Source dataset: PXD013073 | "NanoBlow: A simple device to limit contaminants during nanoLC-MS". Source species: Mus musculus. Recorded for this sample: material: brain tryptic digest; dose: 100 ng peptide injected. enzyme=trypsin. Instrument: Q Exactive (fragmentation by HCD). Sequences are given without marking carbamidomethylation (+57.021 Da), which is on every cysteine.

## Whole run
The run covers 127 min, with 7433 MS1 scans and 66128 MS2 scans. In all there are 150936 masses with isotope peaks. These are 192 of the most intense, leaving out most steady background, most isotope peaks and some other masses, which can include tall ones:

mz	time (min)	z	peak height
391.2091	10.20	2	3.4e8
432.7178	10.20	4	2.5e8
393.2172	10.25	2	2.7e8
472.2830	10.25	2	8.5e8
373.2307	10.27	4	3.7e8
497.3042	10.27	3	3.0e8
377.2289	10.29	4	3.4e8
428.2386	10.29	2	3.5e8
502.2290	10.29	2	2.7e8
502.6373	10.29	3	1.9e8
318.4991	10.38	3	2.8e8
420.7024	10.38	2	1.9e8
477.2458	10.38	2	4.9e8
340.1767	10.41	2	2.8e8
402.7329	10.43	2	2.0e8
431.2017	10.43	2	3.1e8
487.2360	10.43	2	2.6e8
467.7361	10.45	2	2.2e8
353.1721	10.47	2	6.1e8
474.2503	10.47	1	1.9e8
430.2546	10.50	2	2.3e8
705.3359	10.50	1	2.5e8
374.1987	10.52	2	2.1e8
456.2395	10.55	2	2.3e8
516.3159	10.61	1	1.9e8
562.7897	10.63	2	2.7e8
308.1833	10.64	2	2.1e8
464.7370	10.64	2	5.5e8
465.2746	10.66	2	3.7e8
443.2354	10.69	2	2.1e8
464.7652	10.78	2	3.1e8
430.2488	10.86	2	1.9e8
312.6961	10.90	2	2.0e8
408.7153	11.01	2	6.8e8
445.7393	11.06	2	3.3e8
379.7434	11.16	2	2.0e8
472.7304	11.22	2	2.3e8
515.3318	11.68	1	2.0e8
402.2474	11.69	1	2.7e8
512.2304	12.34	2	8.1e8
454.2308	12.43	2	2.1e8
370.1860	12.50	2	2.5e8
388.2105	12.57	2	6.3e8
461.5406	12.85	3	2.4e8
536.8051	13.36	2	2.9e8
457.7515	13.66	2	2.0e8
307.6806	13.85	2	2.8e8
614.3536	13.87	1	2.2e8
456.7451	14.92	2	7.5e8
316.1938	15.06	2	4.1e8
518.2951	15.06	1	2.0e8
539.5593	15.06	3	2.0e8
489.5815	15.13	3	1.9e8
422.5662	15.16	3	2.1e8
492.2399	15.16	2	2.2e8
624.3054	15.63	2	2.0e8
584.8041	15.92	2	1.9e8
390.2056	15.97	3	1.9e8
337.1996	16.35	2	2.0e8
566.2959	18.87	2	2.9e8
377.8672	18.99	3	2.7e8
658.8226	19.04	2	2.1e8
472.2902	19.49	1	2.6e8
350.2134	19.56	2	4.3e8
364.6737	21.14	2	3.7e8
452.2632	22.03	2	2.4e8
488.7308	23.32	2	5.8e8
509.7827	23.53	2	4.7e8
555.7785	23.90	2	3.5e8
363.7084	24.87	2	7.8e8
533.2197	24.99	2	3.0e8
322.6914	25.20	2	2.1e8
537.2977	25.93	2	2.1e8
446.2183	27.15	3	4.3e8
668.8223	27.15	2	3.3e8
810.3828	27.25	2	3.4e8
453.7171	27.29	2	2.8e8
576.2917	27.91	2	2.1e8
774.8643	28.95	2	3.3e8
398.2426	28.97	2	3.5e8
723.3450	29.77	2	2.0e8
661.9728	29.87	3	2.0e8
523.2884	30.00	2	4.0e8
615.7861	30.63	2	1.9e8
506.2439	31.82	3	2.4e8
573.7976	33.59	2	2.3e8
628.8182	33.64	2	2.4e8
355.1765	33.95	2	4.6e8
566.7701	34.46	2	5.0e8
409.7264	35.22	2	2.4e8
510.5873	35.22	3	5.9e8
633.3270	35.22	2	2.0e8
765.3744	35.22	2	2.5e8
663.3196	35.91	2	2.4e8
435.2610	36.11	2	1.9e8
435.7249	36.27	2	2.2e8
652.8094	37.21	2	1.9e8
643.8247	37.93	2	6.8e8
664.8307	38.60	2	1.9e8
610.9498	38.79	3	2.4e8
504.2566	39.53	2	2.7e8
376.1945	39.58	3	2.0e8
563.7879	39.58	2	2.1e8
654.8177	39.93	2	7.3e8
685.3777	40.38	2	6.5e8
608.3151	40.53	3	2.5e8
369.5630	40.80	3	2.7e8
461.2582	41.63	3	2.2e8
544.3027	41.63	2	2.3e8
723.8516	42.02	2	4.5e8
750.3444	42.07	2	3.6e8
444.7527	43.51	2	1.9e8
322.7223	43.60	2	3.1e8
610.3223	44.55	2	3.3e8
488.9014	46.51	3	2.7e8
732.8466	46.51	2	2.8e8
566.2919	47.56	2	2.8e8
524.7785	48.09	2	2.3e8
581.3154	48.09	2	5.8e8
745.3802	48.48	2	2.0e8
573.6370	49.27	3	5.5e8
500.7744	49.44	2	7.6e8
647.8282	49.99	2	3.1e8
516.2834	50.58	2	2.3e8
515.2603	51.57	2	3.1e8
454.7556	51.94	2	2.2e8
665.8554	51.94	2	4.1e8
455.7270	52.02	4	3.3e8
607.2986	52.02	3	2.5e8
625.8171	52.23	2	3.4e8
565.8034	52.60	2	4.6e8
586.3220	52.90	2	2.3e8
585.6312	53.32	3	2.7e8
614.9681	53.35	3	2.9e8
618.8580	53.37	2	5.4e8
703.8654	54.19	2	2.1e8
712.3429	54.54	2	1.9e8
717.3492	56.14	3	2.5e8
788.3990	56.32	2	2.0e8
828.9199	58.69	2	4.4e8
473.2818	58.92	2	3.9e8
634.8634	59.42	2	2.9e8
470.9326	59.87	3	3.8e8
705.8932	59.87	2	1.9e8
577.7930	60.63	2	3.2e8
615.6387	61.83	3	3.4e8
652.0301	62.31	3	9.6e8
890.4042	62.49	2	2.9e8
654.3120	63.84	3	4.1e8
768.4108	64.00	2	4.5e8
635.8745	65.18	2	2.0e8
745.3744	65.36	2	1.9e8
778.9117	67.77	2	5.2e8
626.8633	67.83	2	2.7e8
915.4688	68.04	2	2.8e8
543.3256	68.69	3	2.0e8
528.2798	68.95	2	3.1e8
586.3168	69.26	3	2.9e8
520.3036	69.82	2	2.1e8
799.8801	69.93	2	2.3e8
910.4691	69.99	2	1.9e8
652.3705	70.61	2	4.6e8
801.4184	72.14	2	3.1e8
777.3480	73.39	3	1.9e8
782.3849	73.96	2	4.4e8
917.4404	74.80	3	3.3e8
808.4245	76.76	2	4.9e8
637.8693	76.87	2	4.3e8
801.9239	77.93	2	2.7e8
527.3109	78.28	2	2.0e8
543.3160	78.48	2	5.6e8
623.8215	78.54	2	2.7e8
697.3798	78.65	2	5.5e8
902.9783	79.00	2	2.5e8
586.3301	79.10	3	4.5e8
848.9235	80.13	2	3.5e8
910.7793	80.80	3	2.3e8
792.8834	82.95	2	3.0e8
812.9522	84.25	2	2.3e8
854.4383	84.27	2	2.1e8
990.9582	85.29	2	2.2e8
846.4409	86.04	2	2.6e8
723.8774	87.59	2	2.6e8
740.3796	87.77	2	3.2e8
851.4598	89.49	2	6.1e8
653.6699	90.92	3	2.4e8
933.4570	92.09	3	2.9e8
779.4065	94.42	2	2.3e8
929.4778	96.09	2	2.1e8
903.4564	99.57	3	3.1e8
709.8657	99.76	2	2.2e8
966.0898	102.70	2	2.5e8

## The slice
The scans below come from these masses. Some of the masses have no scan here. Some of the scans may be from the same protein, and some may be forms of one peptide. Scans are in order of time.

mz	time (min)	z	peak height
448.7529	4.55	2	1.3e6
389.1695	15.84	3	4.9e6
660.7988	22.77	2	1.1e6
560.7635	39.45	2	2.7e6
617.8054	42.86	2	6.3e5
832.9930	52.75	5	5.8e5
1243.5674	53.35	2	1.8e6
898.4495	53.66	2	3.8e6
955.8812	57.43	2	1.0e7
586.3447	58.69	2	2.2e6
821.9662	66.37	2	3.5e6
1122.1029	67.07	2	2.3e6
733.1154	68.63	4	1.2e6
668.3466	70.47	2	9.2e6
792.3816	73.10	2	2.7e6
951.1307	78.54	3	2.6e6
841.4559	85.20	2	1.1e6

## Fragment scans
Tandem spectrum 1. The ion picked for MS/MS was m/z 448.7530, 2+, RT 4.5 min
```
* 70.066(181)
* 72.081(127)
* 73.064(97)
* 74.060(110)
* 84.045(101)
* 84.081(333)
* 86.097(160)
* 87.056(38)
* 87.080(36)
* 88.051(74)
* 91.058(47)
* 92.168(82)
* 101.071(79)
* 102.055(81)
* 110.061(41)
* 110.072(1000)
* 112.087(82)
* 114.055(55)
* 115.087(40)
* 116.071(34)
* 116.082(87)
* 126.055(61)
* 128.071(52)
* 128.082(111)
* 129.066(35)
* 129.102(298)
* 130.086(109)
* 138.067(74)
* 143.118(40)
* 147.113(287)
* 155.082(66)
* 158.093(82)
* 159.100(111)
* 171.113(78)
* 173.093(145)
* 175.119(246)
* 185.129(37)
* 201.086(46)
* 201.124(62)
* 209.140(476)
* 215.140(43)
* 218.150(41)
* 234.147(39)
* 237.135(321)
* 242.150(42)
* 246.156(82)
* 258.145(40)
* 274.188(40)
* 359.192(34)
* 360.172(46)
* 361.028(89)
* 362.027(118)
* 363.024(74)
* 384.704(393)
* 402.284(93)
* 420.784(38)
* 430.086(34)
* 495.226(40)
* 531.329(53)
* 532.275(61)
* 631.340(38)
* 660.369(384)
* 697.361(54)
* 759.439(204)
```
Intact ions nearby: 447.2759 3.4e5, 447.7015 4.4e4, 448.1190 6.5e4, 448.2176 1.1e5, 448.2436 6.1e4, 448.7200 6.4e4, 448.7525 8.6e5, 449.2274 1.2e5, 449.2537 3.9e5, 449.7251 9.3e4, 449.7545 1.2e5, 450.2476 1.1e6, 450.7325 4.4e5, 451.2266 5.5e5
Best match: HVEEVRK (prob. 0.99)
Source protein: Stathmin (Stmn1, P54227)
Identified fragments: imm. V 72.081 | imm. E-18 84.045 | imm. K-17 84.081 | imm. E 102.055 | imm. H 110.072 | imm. R-17 112.087 | y1-18 129.102 | y1-17 130.086 | y1 147.113 | a2 209.140 | b2 237.135 | y3 402.284 | b4 495.226 | y4 531.329 | y5 660.369 | y6 759.439

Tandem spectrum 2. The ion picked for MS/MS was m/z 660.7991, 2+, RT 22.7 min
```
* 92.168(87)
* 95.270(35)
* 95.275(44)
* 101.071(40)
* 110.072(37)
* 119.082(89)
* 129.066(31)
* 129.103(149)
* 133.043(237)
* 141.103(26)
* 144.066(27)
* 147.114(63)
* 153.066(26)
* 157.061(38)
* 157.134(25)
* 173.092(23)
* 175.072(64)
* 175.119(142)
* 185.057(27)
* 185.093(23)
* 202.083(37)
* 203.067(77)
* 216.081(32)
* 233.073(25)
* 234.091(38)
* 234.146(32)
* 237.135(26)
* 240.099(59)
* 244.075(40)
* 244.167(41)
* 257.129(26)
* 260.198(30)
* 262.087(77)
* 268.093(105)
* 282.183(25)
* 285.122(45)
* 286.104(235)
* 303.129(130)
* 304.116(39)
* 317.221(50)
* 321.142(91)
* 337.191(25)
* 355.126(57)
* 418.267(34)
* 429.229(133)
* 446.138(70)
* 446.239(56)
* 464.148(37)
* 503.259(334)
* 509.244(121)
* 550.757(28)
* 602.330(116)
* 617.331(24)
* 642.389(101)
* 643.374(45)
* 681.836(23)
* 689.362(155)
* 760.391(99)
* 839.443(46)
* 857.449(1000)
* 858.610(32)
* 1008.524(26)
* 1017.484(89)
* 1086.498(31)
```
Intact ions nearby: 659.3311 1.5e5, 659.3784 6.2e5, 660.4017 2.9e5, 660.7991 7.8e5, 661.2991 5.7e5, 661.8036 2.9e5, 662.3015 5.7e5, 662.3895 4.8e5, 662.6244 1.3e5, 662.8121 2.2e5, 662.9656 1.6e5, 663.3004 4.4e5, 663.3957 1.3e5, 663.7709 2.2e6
Best match: DSTCPASVGPSSR (prob. 0.99)
Source protein: BTB/POZ domain-containing protein 8 (Btbd8, D3YUB6)
Identified fragments: imm. C(cam) 133.043 | a2 175.072 | y1 175.119 | b2-18 185.057 | internal-PS 185.093 | b2 203.067 | internal-TC-28 234.091 | internal-TC-18 244.075 | internal-TC 262.087 | b3-18 286.104 | b3 304.116 | y9(2+) 429.229 | b4-18 446.138 | y4 446.239 | b4 464.148 | y5 503.259 | y10(2+) 509.244 | y6 602.330 | y7 689.362 | y8 760.391 | y9-18 839.443 | y9 857.449 | y10 1017.484

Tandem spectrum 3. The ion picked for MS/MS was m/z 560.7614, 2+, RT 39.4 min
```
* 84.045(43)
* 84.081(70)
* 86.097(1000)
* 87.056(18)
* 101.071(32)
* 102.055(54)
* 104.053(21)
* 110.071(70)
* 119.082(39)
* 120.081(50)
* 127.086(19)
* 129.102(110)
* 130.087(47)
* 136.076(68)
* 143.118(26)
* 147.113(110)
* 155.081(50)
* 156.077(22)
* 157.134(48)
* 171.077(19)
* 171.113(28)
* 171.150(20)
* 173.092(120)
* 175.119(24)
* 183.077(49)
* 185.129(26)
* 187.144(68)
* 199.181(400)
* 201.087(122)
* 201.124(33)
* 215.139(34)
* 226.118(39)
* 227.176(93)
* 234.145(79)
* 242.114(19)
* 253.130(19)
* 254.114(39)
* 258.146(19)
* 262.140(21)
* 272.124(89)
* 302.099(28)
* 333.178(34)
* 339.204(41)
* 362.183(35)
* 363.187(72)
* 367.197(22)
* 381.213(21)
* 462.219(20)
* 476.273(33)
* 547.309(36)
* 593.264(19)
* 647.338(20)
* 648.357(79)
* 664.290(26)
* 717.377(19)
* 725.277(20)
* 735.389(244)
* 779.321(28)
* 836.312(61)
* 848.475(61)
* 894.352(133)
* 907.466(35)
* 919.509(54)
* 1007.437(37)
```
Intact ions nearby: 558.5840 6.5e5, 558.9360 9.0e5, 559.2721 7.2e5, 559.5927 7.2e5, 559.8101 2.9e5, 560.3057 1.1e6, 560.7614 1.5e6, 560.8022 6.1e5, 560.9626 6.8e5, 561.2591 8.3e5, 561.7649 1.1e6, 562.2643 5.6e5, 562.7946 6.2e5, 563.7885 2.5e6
Best match: LLDDAMEADK (prob. 0.99)
Source protein: Glyoxalase domain-containing protein 4 (Glod4, Q9CPV4)
Identified fragments: imm. E-18 84.045 | imm. K-17 84.081 | imm. L/I 86.097 | imm. E 102.055 | imm. M 104.053 | y1-18 129.102 | y1-17 130.087 | y1 147.113 | internal-EA-28 173.092 | internal-EA-18 183.077 | a2 199.181 | internal-EA 201.087 | b2 227.176 | y2 262.140 | internal-DDA 302.099 | y3 333.178 | y4 462.219 | y5 593.264 | y7 779.321 | y8 894.352 | y9 1007.437

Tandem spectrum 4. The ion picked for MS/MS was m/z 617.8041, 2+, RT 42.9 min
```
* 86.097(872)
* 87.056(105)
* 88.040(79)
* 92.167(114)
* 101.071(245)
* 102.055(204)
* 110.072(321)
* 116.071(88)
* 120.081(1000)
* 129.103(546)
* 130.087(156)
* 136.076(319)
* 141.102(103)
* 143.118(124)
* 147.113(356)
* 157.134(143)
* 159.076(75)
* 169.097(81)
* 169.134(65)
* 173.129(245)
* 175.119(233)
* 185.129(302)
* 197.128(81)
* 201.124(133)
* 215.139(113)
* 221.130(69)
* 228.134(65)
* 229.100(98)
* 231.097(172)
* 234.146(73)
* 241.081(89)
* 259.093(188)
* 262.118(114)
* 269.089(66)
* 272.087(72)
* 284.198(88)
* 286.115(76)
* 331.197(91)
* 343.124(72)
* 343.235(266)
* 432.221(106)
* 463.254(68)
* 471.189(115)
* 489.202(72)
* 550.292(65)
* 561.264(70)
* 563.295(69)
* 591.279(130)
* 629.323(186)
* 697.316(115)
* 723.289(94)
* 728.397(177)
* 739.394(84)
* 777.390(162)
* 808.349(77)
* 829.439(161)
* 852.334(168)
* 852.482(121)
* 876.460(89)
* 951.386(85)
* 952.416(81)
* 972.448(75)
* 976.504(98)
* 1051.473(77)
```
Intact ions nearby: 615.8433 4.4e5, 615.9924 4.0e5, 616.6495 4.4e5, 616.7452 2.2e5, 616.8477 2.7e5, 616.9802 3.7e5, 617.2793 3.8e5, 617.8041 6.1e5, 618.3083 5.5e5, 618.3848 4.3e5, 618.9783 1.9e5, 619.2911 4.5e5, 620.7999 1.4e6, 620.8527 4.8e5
Best match: EEFTVNGDPVK (prob. 0.99)
Source protein: Glutamate receptor ionotropic, NMDA 1 (Grin1, P35438)
Identified fragments: imm. N 87.056 | imm. D 88.040 | a1 102.055 | imm. F 120.081 | y1-18 129.103 | y1-17 130.087 | y1 147.113 | a2 231.097 | b2-18 241.081 | b2 259.093 | y3 343.235 | b4-18 489.202 | y6 629.323 | y7 728.397 | y8 829.439 | y9 976.504

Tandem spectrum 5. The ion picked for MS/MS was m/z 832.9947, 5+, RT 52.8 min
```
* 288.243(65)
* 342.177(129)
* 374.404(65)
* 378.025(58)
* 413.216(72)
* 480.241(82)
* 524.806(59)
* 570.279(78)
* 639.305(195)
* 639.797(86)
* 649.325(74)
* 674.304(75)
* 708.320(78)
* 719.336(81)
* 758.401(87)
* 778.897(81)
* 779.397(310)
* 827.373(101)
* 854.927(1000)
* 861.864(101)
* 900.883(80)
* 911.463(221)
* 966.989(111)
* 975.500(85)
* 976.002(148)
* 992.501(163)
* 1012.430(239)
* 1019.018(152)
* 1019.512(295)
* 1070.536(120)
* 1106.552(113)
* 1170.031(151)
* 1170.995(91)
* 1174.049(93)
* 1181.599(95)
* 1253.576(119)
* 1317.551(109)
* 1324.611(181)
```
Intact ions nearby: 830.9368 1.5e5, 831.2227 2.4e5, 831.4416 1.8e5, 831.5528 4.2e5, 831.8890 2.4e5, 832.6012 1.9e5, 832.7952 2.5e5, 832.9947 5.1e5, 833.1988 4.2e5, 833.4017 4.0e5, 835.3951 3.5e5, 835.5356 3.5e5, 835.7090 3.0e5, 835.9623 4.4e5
Best match: QRPHESPCTLACDTSGPEVSQIPCRPQPQSPLGSQEK selected as M+2 (prob. 0.80) or QRPHESPCTLACDTSGPEVSQ(+0.98)IPCRPQPQSPLGSQEK selected as M+1 (prob. 0.05) or none of these (prob. 0.15)
The 1 Da shift has two readings: isotope or deamidation.
Source protein: BTB/POZ domain-containing protein 8 (Btbd8, D3YUB6)
Identified fragments, assuming the first: y15(3+) 570.279 | b11(2+) 639.305 | b19(3+) 708.320 | y7 758.401 | b14(2+) 827.373 | y15(2+) 854.927 | b15-18(2+) 861.864 | y16(2+) 911.463 | y17-17(2+) 966.989 | y17(2+) 975.500 | y17(2+)+i 976.002 | b18(2+) 1012.430 | y18(2+) 1019.018 | y18(2+)+i 1019.512 | y10 1070.536 | y21(2+) 1181.599

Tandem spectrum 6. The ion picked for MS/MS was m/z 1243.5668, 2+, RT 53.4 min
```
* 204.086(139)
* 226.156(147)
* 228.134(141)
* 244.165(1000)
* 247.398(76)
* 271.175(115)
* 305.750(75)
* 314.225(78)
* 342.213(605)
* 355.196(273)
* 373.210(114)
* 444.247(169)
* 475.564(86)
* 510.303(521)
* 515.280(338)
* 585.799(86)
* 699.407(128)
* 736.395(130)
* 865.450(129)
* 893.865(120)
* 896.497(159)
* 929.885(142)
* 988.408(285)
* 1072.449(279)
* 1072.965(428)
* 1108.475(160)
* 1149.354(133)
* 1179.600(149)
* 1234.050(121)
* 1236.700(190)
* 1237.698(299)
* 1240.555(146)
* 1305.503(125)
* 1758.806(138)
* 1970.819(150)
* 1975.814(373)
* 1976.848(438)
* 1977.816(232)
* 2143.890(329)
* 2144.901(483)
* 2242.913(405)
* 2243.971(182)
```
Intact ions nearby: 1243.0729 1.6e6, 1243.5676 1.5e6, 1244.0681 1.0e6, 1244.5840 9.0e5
Best match: KAAAPAPEEEMDECEQALAAEPK selected as M+1 (prob. 0.75) or KAAAPAPEEEMDECEQ(+0.98)ALAAEPK (prob. 0.10)
The 1 Da shift has two readings: isotope or deamidation.
Source protein: Elongation factor 1-gamma (Eef1g, Q9D8N0)
Identified fragments, assuming the first: y2-18 226.156 | y2 244.165 | b3 271.175 | b4 342.213 | y3-18 355.196 | y3 373.210 | y4 444.247 | b6 510.303 | y5 515.280 | y7 699.407 | b8 736.395 | b9 865.450 | b16(2+) 893.865 | y17(2+) 988.408 | y19(2+) 1072.449 | precursor-18(2+) 1234.050 | b12 1240.555 | b18 1970.819 | y17 1975.814 | y19 2143.890 | y19+i 2144.901

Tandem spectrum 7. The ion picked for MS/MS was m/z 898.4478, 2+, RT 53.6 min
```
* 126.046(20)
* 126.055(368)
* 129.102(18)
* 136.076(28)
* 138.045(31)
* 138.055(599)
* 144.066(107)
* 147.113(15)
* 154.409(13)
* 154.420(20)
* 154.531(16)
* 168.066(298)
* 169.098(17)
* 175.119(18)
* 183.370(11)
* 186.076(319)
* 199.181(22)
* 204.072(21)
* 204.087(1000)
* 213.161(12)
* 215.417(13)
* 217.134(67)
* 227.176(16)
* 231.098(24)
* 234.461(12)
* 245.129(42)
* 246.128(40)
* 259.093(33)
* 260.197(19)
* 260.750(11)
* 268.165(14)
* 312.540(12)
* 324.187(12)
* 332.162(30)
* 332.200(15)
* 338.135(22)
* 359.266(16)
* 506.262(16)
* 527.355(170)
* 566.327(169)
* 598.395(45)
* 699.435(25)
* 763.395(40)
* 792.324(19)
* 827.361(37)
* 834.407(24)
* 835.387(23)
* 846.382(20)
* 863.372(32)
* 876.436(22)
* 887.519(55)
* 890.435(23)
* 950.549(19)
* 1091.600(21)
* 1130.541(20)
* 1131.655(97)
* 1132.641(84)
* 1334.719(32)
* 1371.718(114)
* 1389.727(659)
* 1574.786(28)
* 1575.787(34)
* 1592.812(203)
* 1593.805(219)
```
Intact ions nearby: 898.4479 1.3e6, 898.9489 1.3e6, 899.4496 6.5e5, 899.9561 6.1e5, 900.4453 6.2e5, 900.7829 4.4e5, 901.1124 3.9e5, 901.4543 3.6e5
Best match: EEPFSTTAPAVIK plus O-linked sugar of composition HexNAc2 (+406.159 Da), site not determined (prob. 0.90)
Source protein: Protein bassoon (Bsn, O88737)
Identified fragments: y1-18 129.102 | ox HexNAc fragment 138.055 | ox HexNAc fragment 144.066 | y1 147.113 | ox HexNAc-2H2O 168.066 | internal-AP 169.098 | ox HexNAc-H2O 186.076 | ox HexNAc 204.087 | internal-VI 213.161 | internal-PF-28 217.134 | a2 231.098 | internal-PF 245.129 | b2 259.093 | y2 260.197 | internal-PAV 268.165 | internal-PFS 332.162 | b3-18 338.135 | y3 359.266 | y5 527.355 | y11(2+) 566.327 | y6 598.395 | y7 699.435 | a8 835.387 | b8 863.372 | y9 887.519 | b11 1130.541 | y11 1131.655 | Y0 1389.727 | Y1 1592.812 | Y1+i 1593.805

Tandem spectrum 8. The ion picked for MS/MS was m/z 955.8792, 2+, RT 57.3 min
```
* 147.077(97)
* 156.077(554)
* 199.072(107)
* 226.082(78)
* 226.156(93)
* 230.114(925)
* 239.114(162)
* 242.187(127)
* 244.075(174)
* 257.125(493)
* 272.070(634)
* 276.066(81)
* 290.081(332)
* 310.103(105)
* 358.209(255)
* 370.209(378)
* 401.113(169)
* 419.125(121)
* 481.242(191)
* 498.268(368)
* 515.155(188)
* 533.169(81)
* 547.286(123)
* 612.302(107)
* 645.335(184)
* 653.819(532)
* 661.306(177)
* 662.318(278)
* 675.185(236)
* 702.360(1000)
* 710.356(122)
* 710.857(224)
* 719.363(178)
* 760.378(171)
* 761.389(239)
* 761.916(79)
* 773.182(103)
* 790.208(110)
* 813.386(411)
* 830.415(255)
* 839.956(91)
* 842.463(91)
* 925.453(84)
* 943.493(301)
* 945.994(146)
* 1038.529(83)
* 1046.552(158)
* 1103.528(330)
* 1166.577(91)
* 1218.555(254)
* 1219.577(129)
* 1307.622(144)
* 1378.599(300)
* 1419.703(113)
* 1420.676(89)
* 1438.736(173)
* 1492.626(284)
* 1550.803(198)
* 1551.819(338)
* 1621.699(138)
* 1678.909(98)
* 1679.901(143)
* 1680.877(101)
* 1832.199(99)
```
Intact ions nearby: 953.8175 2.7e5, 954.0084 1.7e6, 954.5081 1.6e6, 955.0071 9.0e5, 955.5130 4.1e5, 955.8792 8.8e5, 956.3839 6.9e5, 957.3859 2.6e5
Best match: CEEEEEKEQEEEGEK (prob. 0.60) or none of these (prob. 0.40)
Source protein: Protein Shroom4 (Shroom4, Q1W617), if the peptide is right
Identified fragments: b2-18 272.070 | b2 290.081 | b3-18 401.113 | b3 419.125 | y12 1492.626 | y13 1621.699

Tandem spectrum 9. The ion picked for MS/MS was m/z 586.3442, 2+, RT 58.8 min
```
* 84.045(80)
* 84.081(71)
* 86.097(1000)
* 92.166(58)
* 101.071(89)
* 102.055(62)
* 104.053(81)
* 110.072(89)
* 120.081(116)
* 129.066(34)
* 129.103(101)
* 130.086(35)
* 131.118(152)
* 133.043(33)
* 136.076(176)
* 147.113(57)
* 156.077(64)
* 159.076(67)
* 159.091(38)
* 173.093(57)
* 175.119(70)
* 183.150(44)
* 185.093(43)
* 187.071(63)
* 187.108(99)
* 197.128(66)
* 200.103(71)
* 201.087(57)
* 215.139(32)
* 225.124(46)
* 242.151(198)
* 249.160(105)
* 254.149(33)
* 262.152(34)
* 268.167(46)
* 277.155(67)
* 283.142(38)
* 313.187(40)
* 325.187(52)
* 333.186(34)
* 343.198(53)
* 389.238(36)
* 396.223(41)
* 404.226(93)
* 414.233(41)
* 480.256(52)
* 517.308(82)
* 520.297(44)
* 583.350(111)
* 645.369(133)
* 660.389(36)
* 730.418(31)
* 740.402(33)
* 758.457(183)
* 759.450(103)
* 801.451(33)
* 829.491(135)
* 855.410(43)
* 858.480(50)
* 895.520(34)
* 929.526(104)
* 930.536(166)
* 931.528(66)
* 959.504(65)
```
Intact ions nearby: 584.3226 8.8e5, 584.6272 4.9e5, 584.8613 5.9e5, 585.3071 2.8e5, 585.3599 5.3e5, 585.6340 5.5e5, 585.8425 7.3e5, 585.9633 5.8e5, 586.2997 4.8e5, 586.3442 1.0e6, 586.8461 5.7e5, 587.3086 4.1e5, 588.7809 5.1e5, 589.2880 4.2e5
Best match: AGLTALQLAASR (prob. 0.99)
Source protein: Ankyrin repeat domain-containing protein 63 (Ankrd63, A2ARS0)
Identified fragments: imm. Q-17 84.045 | imm. L/I 86.097 | a2 101.071 | b2 129.066 | internal-AS 159.076 | internal-TA 173.093 | y1 175.119 | internal-LT-18 197.128 | internal-LT 215.139 | b3 242.151 | y2 262.152 | internal-ALQ 313.187 | b4-18 325.187 | y3 333.186 | b4 343.198 | b5-18 396.223 | y4 404.226 | b5 414.233 | y5 517.308 | y6 645.369 | y7 758.457 | y8 829.491 | y9 930.536

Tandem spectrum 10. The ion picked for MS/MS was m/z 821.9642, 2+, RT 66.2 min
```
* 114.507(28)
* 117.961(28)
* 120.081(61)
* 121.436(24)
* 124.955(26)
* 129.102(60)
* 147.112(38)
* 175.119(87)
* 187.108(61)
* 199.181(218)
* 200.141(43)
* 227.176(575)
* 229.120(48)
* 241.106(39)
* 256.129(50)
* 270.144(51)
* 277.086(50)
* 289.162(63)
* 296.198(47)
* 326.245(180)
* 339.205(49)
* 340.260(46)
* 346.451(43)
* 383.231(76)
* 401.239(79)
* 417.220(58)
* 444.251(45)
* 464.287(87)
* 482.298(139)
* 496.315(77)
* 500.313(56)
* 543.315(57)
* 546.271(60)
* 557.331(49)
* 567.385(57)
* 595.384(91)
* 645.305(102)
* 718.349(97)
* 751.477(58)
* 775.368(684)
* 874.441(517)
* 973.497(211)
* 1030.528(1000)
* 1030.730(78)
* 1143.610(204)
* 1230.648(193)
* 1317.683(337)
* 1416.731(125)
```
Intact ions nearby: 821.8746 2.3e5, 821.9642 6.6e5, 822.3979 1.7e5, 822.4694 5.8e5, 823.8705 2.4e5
Best match: LLVSSIGVVGTAEQNR (prob. 0.99)
Source protein: D-dopachrome decarboxylase (Ddt, O35215)
Identified fragments: y1 175.119 | internal-VS 187.108 | a2 199.181 | b2 227.176 | y2 289.162 | b3 326.245 | y3 417.220 | b5-18 482.298 | b5 500.313 | y4 546.271 | b6-18 595.384 | y6 718.349 | b8-18 751.477 | y7 775.368 | y8 874.441 | y9 973.497 | y10 1030.528 | y11 1143.610 | y12 1230.648 | y13 1317.683 | y14 1416.731

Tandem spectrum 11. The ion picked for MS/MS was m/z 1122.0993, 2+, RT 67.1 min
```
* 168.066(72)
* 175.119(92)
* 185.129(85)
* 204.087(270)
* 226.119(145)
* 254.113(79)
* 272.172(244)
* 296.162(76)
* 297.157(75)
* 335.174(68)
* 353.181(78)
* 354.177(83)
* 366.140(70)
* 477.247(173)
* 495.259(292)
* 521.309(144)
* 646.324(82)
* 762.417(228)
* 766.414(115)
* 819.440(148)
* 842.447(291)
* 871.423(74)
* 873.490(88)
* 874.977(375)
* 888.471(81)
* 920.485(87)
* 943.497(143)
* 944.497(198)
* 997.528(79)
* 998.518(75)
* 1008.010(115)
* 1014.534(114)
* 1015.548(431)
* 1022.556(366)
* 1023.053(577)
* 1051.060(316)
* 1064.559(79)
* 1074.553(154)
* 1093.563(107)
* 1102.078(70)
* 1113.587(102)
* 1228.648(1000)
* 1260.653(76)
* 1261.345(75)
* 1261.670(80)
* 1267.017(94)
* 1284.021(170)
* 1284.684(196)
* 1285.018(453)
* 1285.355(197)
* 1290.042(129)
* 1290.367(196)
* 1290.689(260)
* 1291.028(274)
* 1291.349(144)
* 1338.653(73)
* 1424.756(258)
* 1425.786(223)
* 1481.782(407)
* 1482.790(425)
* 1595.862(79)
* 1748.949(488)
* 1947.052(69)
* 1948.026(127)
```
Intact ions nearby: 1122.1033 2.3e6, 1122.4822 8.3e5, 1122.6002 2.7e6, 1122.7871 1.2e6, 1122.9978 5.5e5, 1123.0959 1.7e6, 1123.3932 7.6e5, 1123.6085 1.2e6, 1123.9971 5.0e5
Best match: AAGPPTPGLGPVPGPGPGPGPGSVPR (prob. 0.90)
Source protein: Protein bassoon (Bsn, O88737)
Identified fragments: y1 175.119 | internal-AGP 226.119 | y2 272.172 | internal-PPT 296.162 | b4 297.157 | internal-GPPT 353.181 | b6-18 477.247 | b6 495.259 | internal-PGLGPV 521.309 | b9 762.417 | y8 766.414 | b10 819.440 | y20(2+) 874.977 | y10 920.485 | b12 1015.548 | y23(2+) 1022.556 | y23(2+)+i 1023.053 | y24(2+) 1051.060 | y12 1074.553 | precursor-17(2+) 1113.587 | y14 1228.648 | y16 1424.756 | y17 1481.782 | y17+i 1482.790 | y20 1748.949 | y22 1947.052

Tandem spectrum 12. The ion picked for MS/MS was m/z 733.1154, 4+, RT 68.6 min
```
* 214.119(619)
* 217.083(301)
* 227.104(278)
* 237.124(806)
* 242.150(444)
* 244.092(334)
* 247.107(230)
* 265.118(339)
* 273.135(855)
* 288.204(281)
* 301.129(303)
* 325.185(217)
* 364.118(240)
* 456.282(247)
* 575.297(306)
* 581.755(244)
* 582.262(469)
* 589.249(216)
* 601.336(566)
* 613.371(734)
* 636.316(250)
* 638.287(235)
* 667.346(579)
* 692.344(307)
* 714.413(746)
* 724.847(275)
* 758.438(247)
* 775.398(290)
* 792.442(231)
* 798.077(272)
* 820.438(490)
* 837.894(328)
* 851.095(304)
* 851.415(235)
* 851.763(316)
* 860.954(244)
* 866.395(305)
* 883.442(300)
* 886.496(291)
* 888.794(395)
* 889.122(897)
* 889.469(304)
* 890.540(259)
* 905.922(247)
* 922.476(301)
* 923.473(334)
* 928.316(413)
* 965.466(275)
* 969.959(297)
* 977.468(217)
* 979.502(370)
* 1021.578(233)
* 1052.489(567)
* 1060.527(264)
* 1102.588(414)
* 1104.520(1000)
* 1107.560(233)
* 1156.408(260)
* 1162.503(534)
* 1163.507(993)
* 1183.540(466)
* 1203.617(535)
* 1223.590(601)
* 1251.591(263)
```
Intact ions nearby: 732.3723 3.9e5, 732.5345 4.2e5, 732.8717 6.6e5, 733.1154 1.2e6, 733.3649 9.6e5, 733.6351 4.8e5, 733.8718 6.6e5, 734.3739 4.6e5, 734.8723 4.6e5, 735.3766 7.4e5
Best match: YTLCSDNHGIKPPTPEQYLTPLQQK selected as M+1 (prob. 0.65) or YTLCSDN(+0.98)HGIKPPTPEQYLTPLQQK (prob. 0.15) or none of these (prob. 0.20)
The 1 Da shift has two readings: isotope or deamidation.
Source protein: Syntaphilin (Snph, Q80U23), if the peptide is right
Identified fragments, assuming the first: a2 237.124 | b2-18 247.107 | b2 265.118 | y5 613.371 | y6 714.413 | y14(2+) 820.438 | y22(3+) 851.095 | y23(3+) 888.794 | y23(3+)+i 889.122 | b16(2+) 905.922 | y24(3+) 922.476 | b17(2+) 969.959

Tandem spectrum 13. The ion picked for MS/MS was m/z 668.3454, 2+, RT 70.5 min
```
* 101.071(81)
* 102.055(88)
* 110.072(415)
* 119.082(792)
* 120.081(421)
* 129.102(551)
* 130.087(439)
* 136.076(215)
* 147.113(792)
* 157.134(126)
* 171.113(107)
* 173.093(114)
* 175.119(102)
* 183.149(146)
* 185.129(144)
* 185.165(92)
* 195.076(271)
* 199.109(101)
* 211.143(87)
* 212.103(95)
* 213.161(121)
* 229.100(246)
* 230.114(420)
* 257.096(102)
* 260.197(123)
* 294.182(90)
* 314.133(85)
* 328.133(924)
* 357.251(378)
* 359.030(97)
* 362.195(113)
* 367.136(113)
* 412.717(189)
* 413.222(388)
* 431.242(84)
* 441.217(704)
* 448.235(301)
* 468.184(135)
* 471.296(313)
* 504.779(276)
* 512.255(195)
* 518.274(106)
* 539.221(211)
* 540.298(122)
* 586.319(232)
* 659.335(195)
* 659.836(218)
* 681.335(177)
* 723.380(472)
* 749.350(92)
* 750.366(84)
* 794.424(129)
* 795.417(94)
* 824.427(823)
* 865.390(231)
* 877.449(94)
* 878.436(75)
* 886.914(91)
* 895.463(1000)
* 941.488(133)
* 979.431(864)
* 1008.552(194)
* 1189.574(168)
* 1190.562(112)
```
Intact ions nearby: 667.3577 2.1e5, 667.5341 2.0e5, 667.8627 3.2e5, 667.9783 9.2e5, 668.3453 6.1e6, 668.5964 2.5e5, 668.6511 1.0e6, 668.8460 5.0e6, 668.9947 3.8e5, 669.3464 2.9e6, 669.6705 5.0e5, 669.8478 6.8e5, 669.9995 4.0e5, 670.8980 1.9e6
Best match: (+42.01)-M(+15.99)PKPTHYYIK (prob. 0.99)
Source protein: Transformation/transcription domain-associated protein (Trrap, Q80YV3)
Identified fragments: imm. H 110.072 | y1-18 129.102 | y1-17 130.087 | imm. Y 136.076 | y1 147.113 | y2 260.197 | y5(2+) 362.195 | y6(2+) 412.717 | b4 512.255 | y4 586.319 | precursor-18(2+) 659.335 | precursor-17(2+) 659.836 | y5 723.380 | b6 750.366 | y6 824.427 | b9 1189.574
Likely also present: TQPTDEEM(+15.99)LFIYSHFK, charge 3, m/z 667.98; its peaks: b2 230.114 | y2 294.182 | y3 431.242 | y4 518.274 | y5 681.335 | y6 794.424 | y7 941.488

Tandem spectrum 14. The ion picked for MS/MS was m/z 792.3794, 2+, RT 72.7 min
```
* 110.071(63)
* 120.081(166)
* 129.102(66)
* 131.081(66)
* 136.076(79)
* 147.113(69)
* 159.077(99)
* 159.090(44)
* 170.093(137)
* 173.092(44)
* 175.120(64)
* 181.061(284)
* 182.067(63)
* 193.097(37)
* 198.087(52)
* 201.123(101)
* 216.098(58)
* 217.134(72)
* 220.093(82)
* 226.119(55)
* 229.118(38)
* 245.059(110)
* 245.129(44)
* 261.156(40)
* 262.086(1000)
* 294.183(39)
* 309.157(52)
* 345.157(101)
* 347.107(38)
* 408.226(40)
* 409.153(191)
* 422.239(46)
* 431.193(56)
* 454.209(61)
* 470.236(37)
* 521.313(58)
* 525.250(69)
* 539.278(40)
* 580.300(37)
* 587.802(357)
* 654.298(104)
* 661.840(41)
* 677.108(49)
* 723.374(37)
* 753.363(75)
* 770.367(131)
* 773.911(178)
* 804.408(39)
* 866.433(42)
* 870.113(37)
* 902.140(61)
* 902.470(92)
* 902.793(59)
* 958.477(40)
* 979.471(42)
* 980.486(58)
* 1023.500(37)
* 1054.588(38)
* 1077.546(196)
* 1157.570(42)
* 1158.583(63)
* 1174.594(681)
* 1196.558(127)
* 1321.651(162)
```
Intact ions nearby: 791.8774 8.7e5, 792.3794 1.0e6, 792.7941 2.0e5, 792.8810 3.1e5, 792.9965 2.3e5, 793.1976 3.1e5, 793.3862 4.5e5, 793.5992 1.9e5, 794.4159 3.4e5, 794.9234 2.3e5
Best match: NM(+15.99)FPPNLVEACFK selected as M+1 (prob. 0.90)
Source protein: Excitatory amino acid transporter 1 (Slc1a3, P56564) (or a close relative)
Identified fragments: imm. F 120.081 | y1-18 129.102 | y1 147.113 | b2-64 198.087 | internal-VE-28 201.123 | internal-FP-28 217.134 | internal-VE 229.118 | b2-17 245.059 | internal-FP 245.129 | b2 262.086 | y2 294.183 | internal-PPN 309.157 | b3-64 345.157 | b3 409.153 | internal-PPNL 422.239 | y3 454.209 | y4 525.250 | y9(2+) 539.278 | y10(2+) 587.802 | y5 654.298 | y6 753.363 | y7 866.433 | y8 980.486 | y9 1077.546 | y10-17 1157.570 | y10-17+i 1158.583 | y10 1174.594 | y11 1321.651

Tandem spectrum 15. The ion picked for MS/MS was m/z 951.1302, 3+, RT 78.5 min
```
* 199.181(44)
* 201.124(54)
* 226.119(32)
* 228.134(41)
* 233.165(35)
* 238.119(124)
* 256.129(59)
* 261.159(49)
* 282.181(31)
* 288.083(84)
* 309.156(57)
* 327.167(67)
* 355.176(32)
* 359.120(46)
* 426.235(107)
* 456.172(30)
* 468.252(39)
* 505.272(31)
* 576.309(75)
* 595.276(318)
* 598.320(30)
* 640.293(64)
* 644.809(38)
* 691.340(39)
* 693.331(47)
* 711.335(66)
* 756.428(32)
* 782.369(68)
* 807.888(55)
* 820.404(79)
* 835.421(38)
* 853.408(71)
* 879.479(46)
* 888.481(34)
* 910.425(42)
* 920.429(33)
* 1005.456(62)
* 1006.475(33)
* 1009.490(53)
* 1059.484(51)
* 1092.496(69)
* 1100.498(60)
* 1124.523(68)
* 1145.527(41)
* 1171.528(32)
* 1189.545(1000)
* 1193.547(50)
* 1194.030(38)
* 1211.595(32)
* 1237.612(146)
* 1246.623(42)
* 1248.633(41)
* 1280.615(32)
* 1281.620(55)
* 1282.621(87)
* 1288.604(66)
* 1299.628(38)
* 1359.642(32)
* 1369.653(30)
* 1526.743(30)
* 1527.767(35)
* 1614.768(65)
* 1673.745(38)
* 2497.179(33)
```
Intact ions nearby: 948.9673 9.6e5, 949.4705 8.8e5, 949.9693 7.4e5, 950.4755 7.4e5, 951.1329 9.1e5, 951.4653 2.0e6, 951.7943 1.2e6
Best match: DGDAPLAAAAGVDLPGTAVPSGQEDATTAGR (prob. 0.99)
Source protein: Solute carrier family 12, member 2 (Slc12a2, E9QM38)
Identified fragments: internal-AGV 228.134 | internal-PGT-18 238.119 | internal-PGT 256.129 | internal-APL 282.181 | b3 288.083 | internal-PGTA 327.167 | b4 359.120 | internal-PGTAV 426.235 | b5 456.172 | y5 505.272 | y6 576.309 | y12(2+) 595.276 | b7 640.293 | y13(2+) 644.809 | y7 691.340 | b8 711.335 | b9 782.369 | y17(2+) 807.888 | b10 853.408 | b11 910.425 | y10 1005.456 | b12 1009.490 | y11 1092.496 | b13 1124.523 | y12-18 1171.528 | y12 1189.545 | b14 1237.612 | y13 1288.604 | y14 1359.642 | y17 1614.768

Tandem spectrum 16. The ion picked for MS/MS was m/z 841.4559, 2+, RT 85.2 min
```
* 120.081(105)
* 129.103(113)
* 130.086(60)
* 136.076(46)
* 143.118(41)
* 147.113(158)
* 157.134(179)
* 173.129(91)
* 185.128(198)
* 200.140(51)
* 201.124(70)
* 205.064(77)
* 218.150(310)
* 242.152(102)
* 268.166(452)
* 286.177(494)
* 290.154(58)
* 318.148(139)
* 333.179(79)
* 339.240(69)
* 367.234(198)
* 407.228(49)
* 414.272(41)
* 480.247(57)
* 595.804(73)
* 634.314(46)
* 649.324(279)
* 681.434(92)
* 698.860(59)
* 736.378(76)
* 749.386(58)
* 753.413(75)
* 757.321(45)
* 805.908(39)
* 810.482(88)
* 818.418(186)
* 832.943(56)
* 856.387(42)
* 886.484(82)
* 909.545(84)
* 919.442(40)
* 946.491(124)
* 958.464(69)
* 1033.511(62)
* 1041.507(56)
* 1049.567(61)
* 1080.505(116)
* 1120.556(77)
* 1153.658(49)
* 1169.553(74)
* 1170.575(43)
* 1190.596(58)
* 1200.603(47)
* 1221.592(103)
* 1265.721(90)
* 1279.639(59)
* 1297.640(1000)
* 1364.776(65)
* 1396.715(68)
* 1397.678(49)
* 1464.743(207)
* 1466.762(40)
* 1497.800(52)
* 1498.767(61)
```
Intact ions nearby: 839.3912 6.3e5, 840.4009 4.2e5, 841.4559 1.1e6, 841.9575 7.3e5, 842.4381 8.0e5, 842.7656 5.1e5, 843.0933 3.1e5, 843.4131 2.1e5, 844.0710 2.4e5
Best match: M(+15.99)GLVDQLVEPLGPGIK (prob. 0.90)
Source protein: Trifunctional enzyme subunit alpha, mitochondrial (Hadha, Q8BMS1)
Identified fragments: y1-18 129.103 | y1-17 130.086 | y1 147.113 | b2 205.064 | a3 290.154 | b3 318.148 | y4 414.272 | y7 681.434 | y8 810.482 | precursor-17(2+) 832.943 | y9 909.545 | y12 1265.721 | y13 1364.776

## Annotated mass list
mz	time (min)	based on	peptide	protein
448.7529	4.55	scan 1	HVEEVRK	Stmn1
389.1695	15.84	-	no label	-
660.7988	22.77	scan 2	DSTCPASVGPSSR	Btbd8
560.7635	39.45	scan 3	LLDDAMEADK	Glod4
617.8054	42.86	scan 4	EEFTVNGDPVK	Grin1
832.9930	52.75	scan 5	QRPHESPCTLACDTSGPEVSQIPCRPQPQSPLGSQEK selected as M+2 (uncertain)	Btbd8
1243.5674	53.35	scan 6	KAAAPAPEEEMDECEQALAAEPK selected as M+1 (uncertain)	Eef1g
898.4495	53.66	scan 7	EEPFSTTAPAVIK, carrying O-linked sugar of composition HexNAc2 (+406.159 Da) at an undetermined site	Bsn
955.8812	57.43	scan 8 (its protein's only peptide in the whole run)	CEEEEEKEQEEEGEK (uncertain)	Shroom4, if the peptide is right (rests on one peptide)
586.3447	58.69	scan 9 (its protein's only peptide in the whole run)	AGLTALQLAASR	Ankrd63 (rests on one peptide)
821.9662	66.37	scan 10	LLVSSIGVVGTAEQNR	Ddt
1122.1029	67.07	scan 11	AAGPPTPGLGPVPGPGPGPGPGSVPR	Bsn
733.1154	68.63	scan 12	YTLCSDNHGIKPPTPEQYLTPLQQK selected as M+1 (uncertain)	Snph, if the peptide is right
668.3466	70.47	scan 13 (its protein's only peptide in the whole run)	(+42.01)-M(+15.99)PKPTHYYIK	Trrap (rests on one peptide)
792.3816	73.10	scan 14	NM(+15.99)FPPNLVEACFK selected as M+1	Slc1a3 (or a close relative)
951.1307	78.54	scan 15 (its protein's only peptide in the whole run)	DGDAPLAAAAGVDLPGTAVPSGQEDATTAGR	Slc12a2 (rests on one peptide)
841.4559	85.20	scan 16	M(+15.99)GLVDQLVEPLGPGIK	Hadha

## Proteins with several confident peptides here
- Scans 2 and 5: 2 peptides of BTB/POZ domain-containing protein 8 (Btbd8, D3YUB6). These scans cover residues 706-718 and 964-1000 of its 1751 residues.
- Scans 7 and 11: 2 peptides of Protein bassoon (Bsn, O88737). These scans cover residues 50-75 and 2312-2324 of its 3942 residues.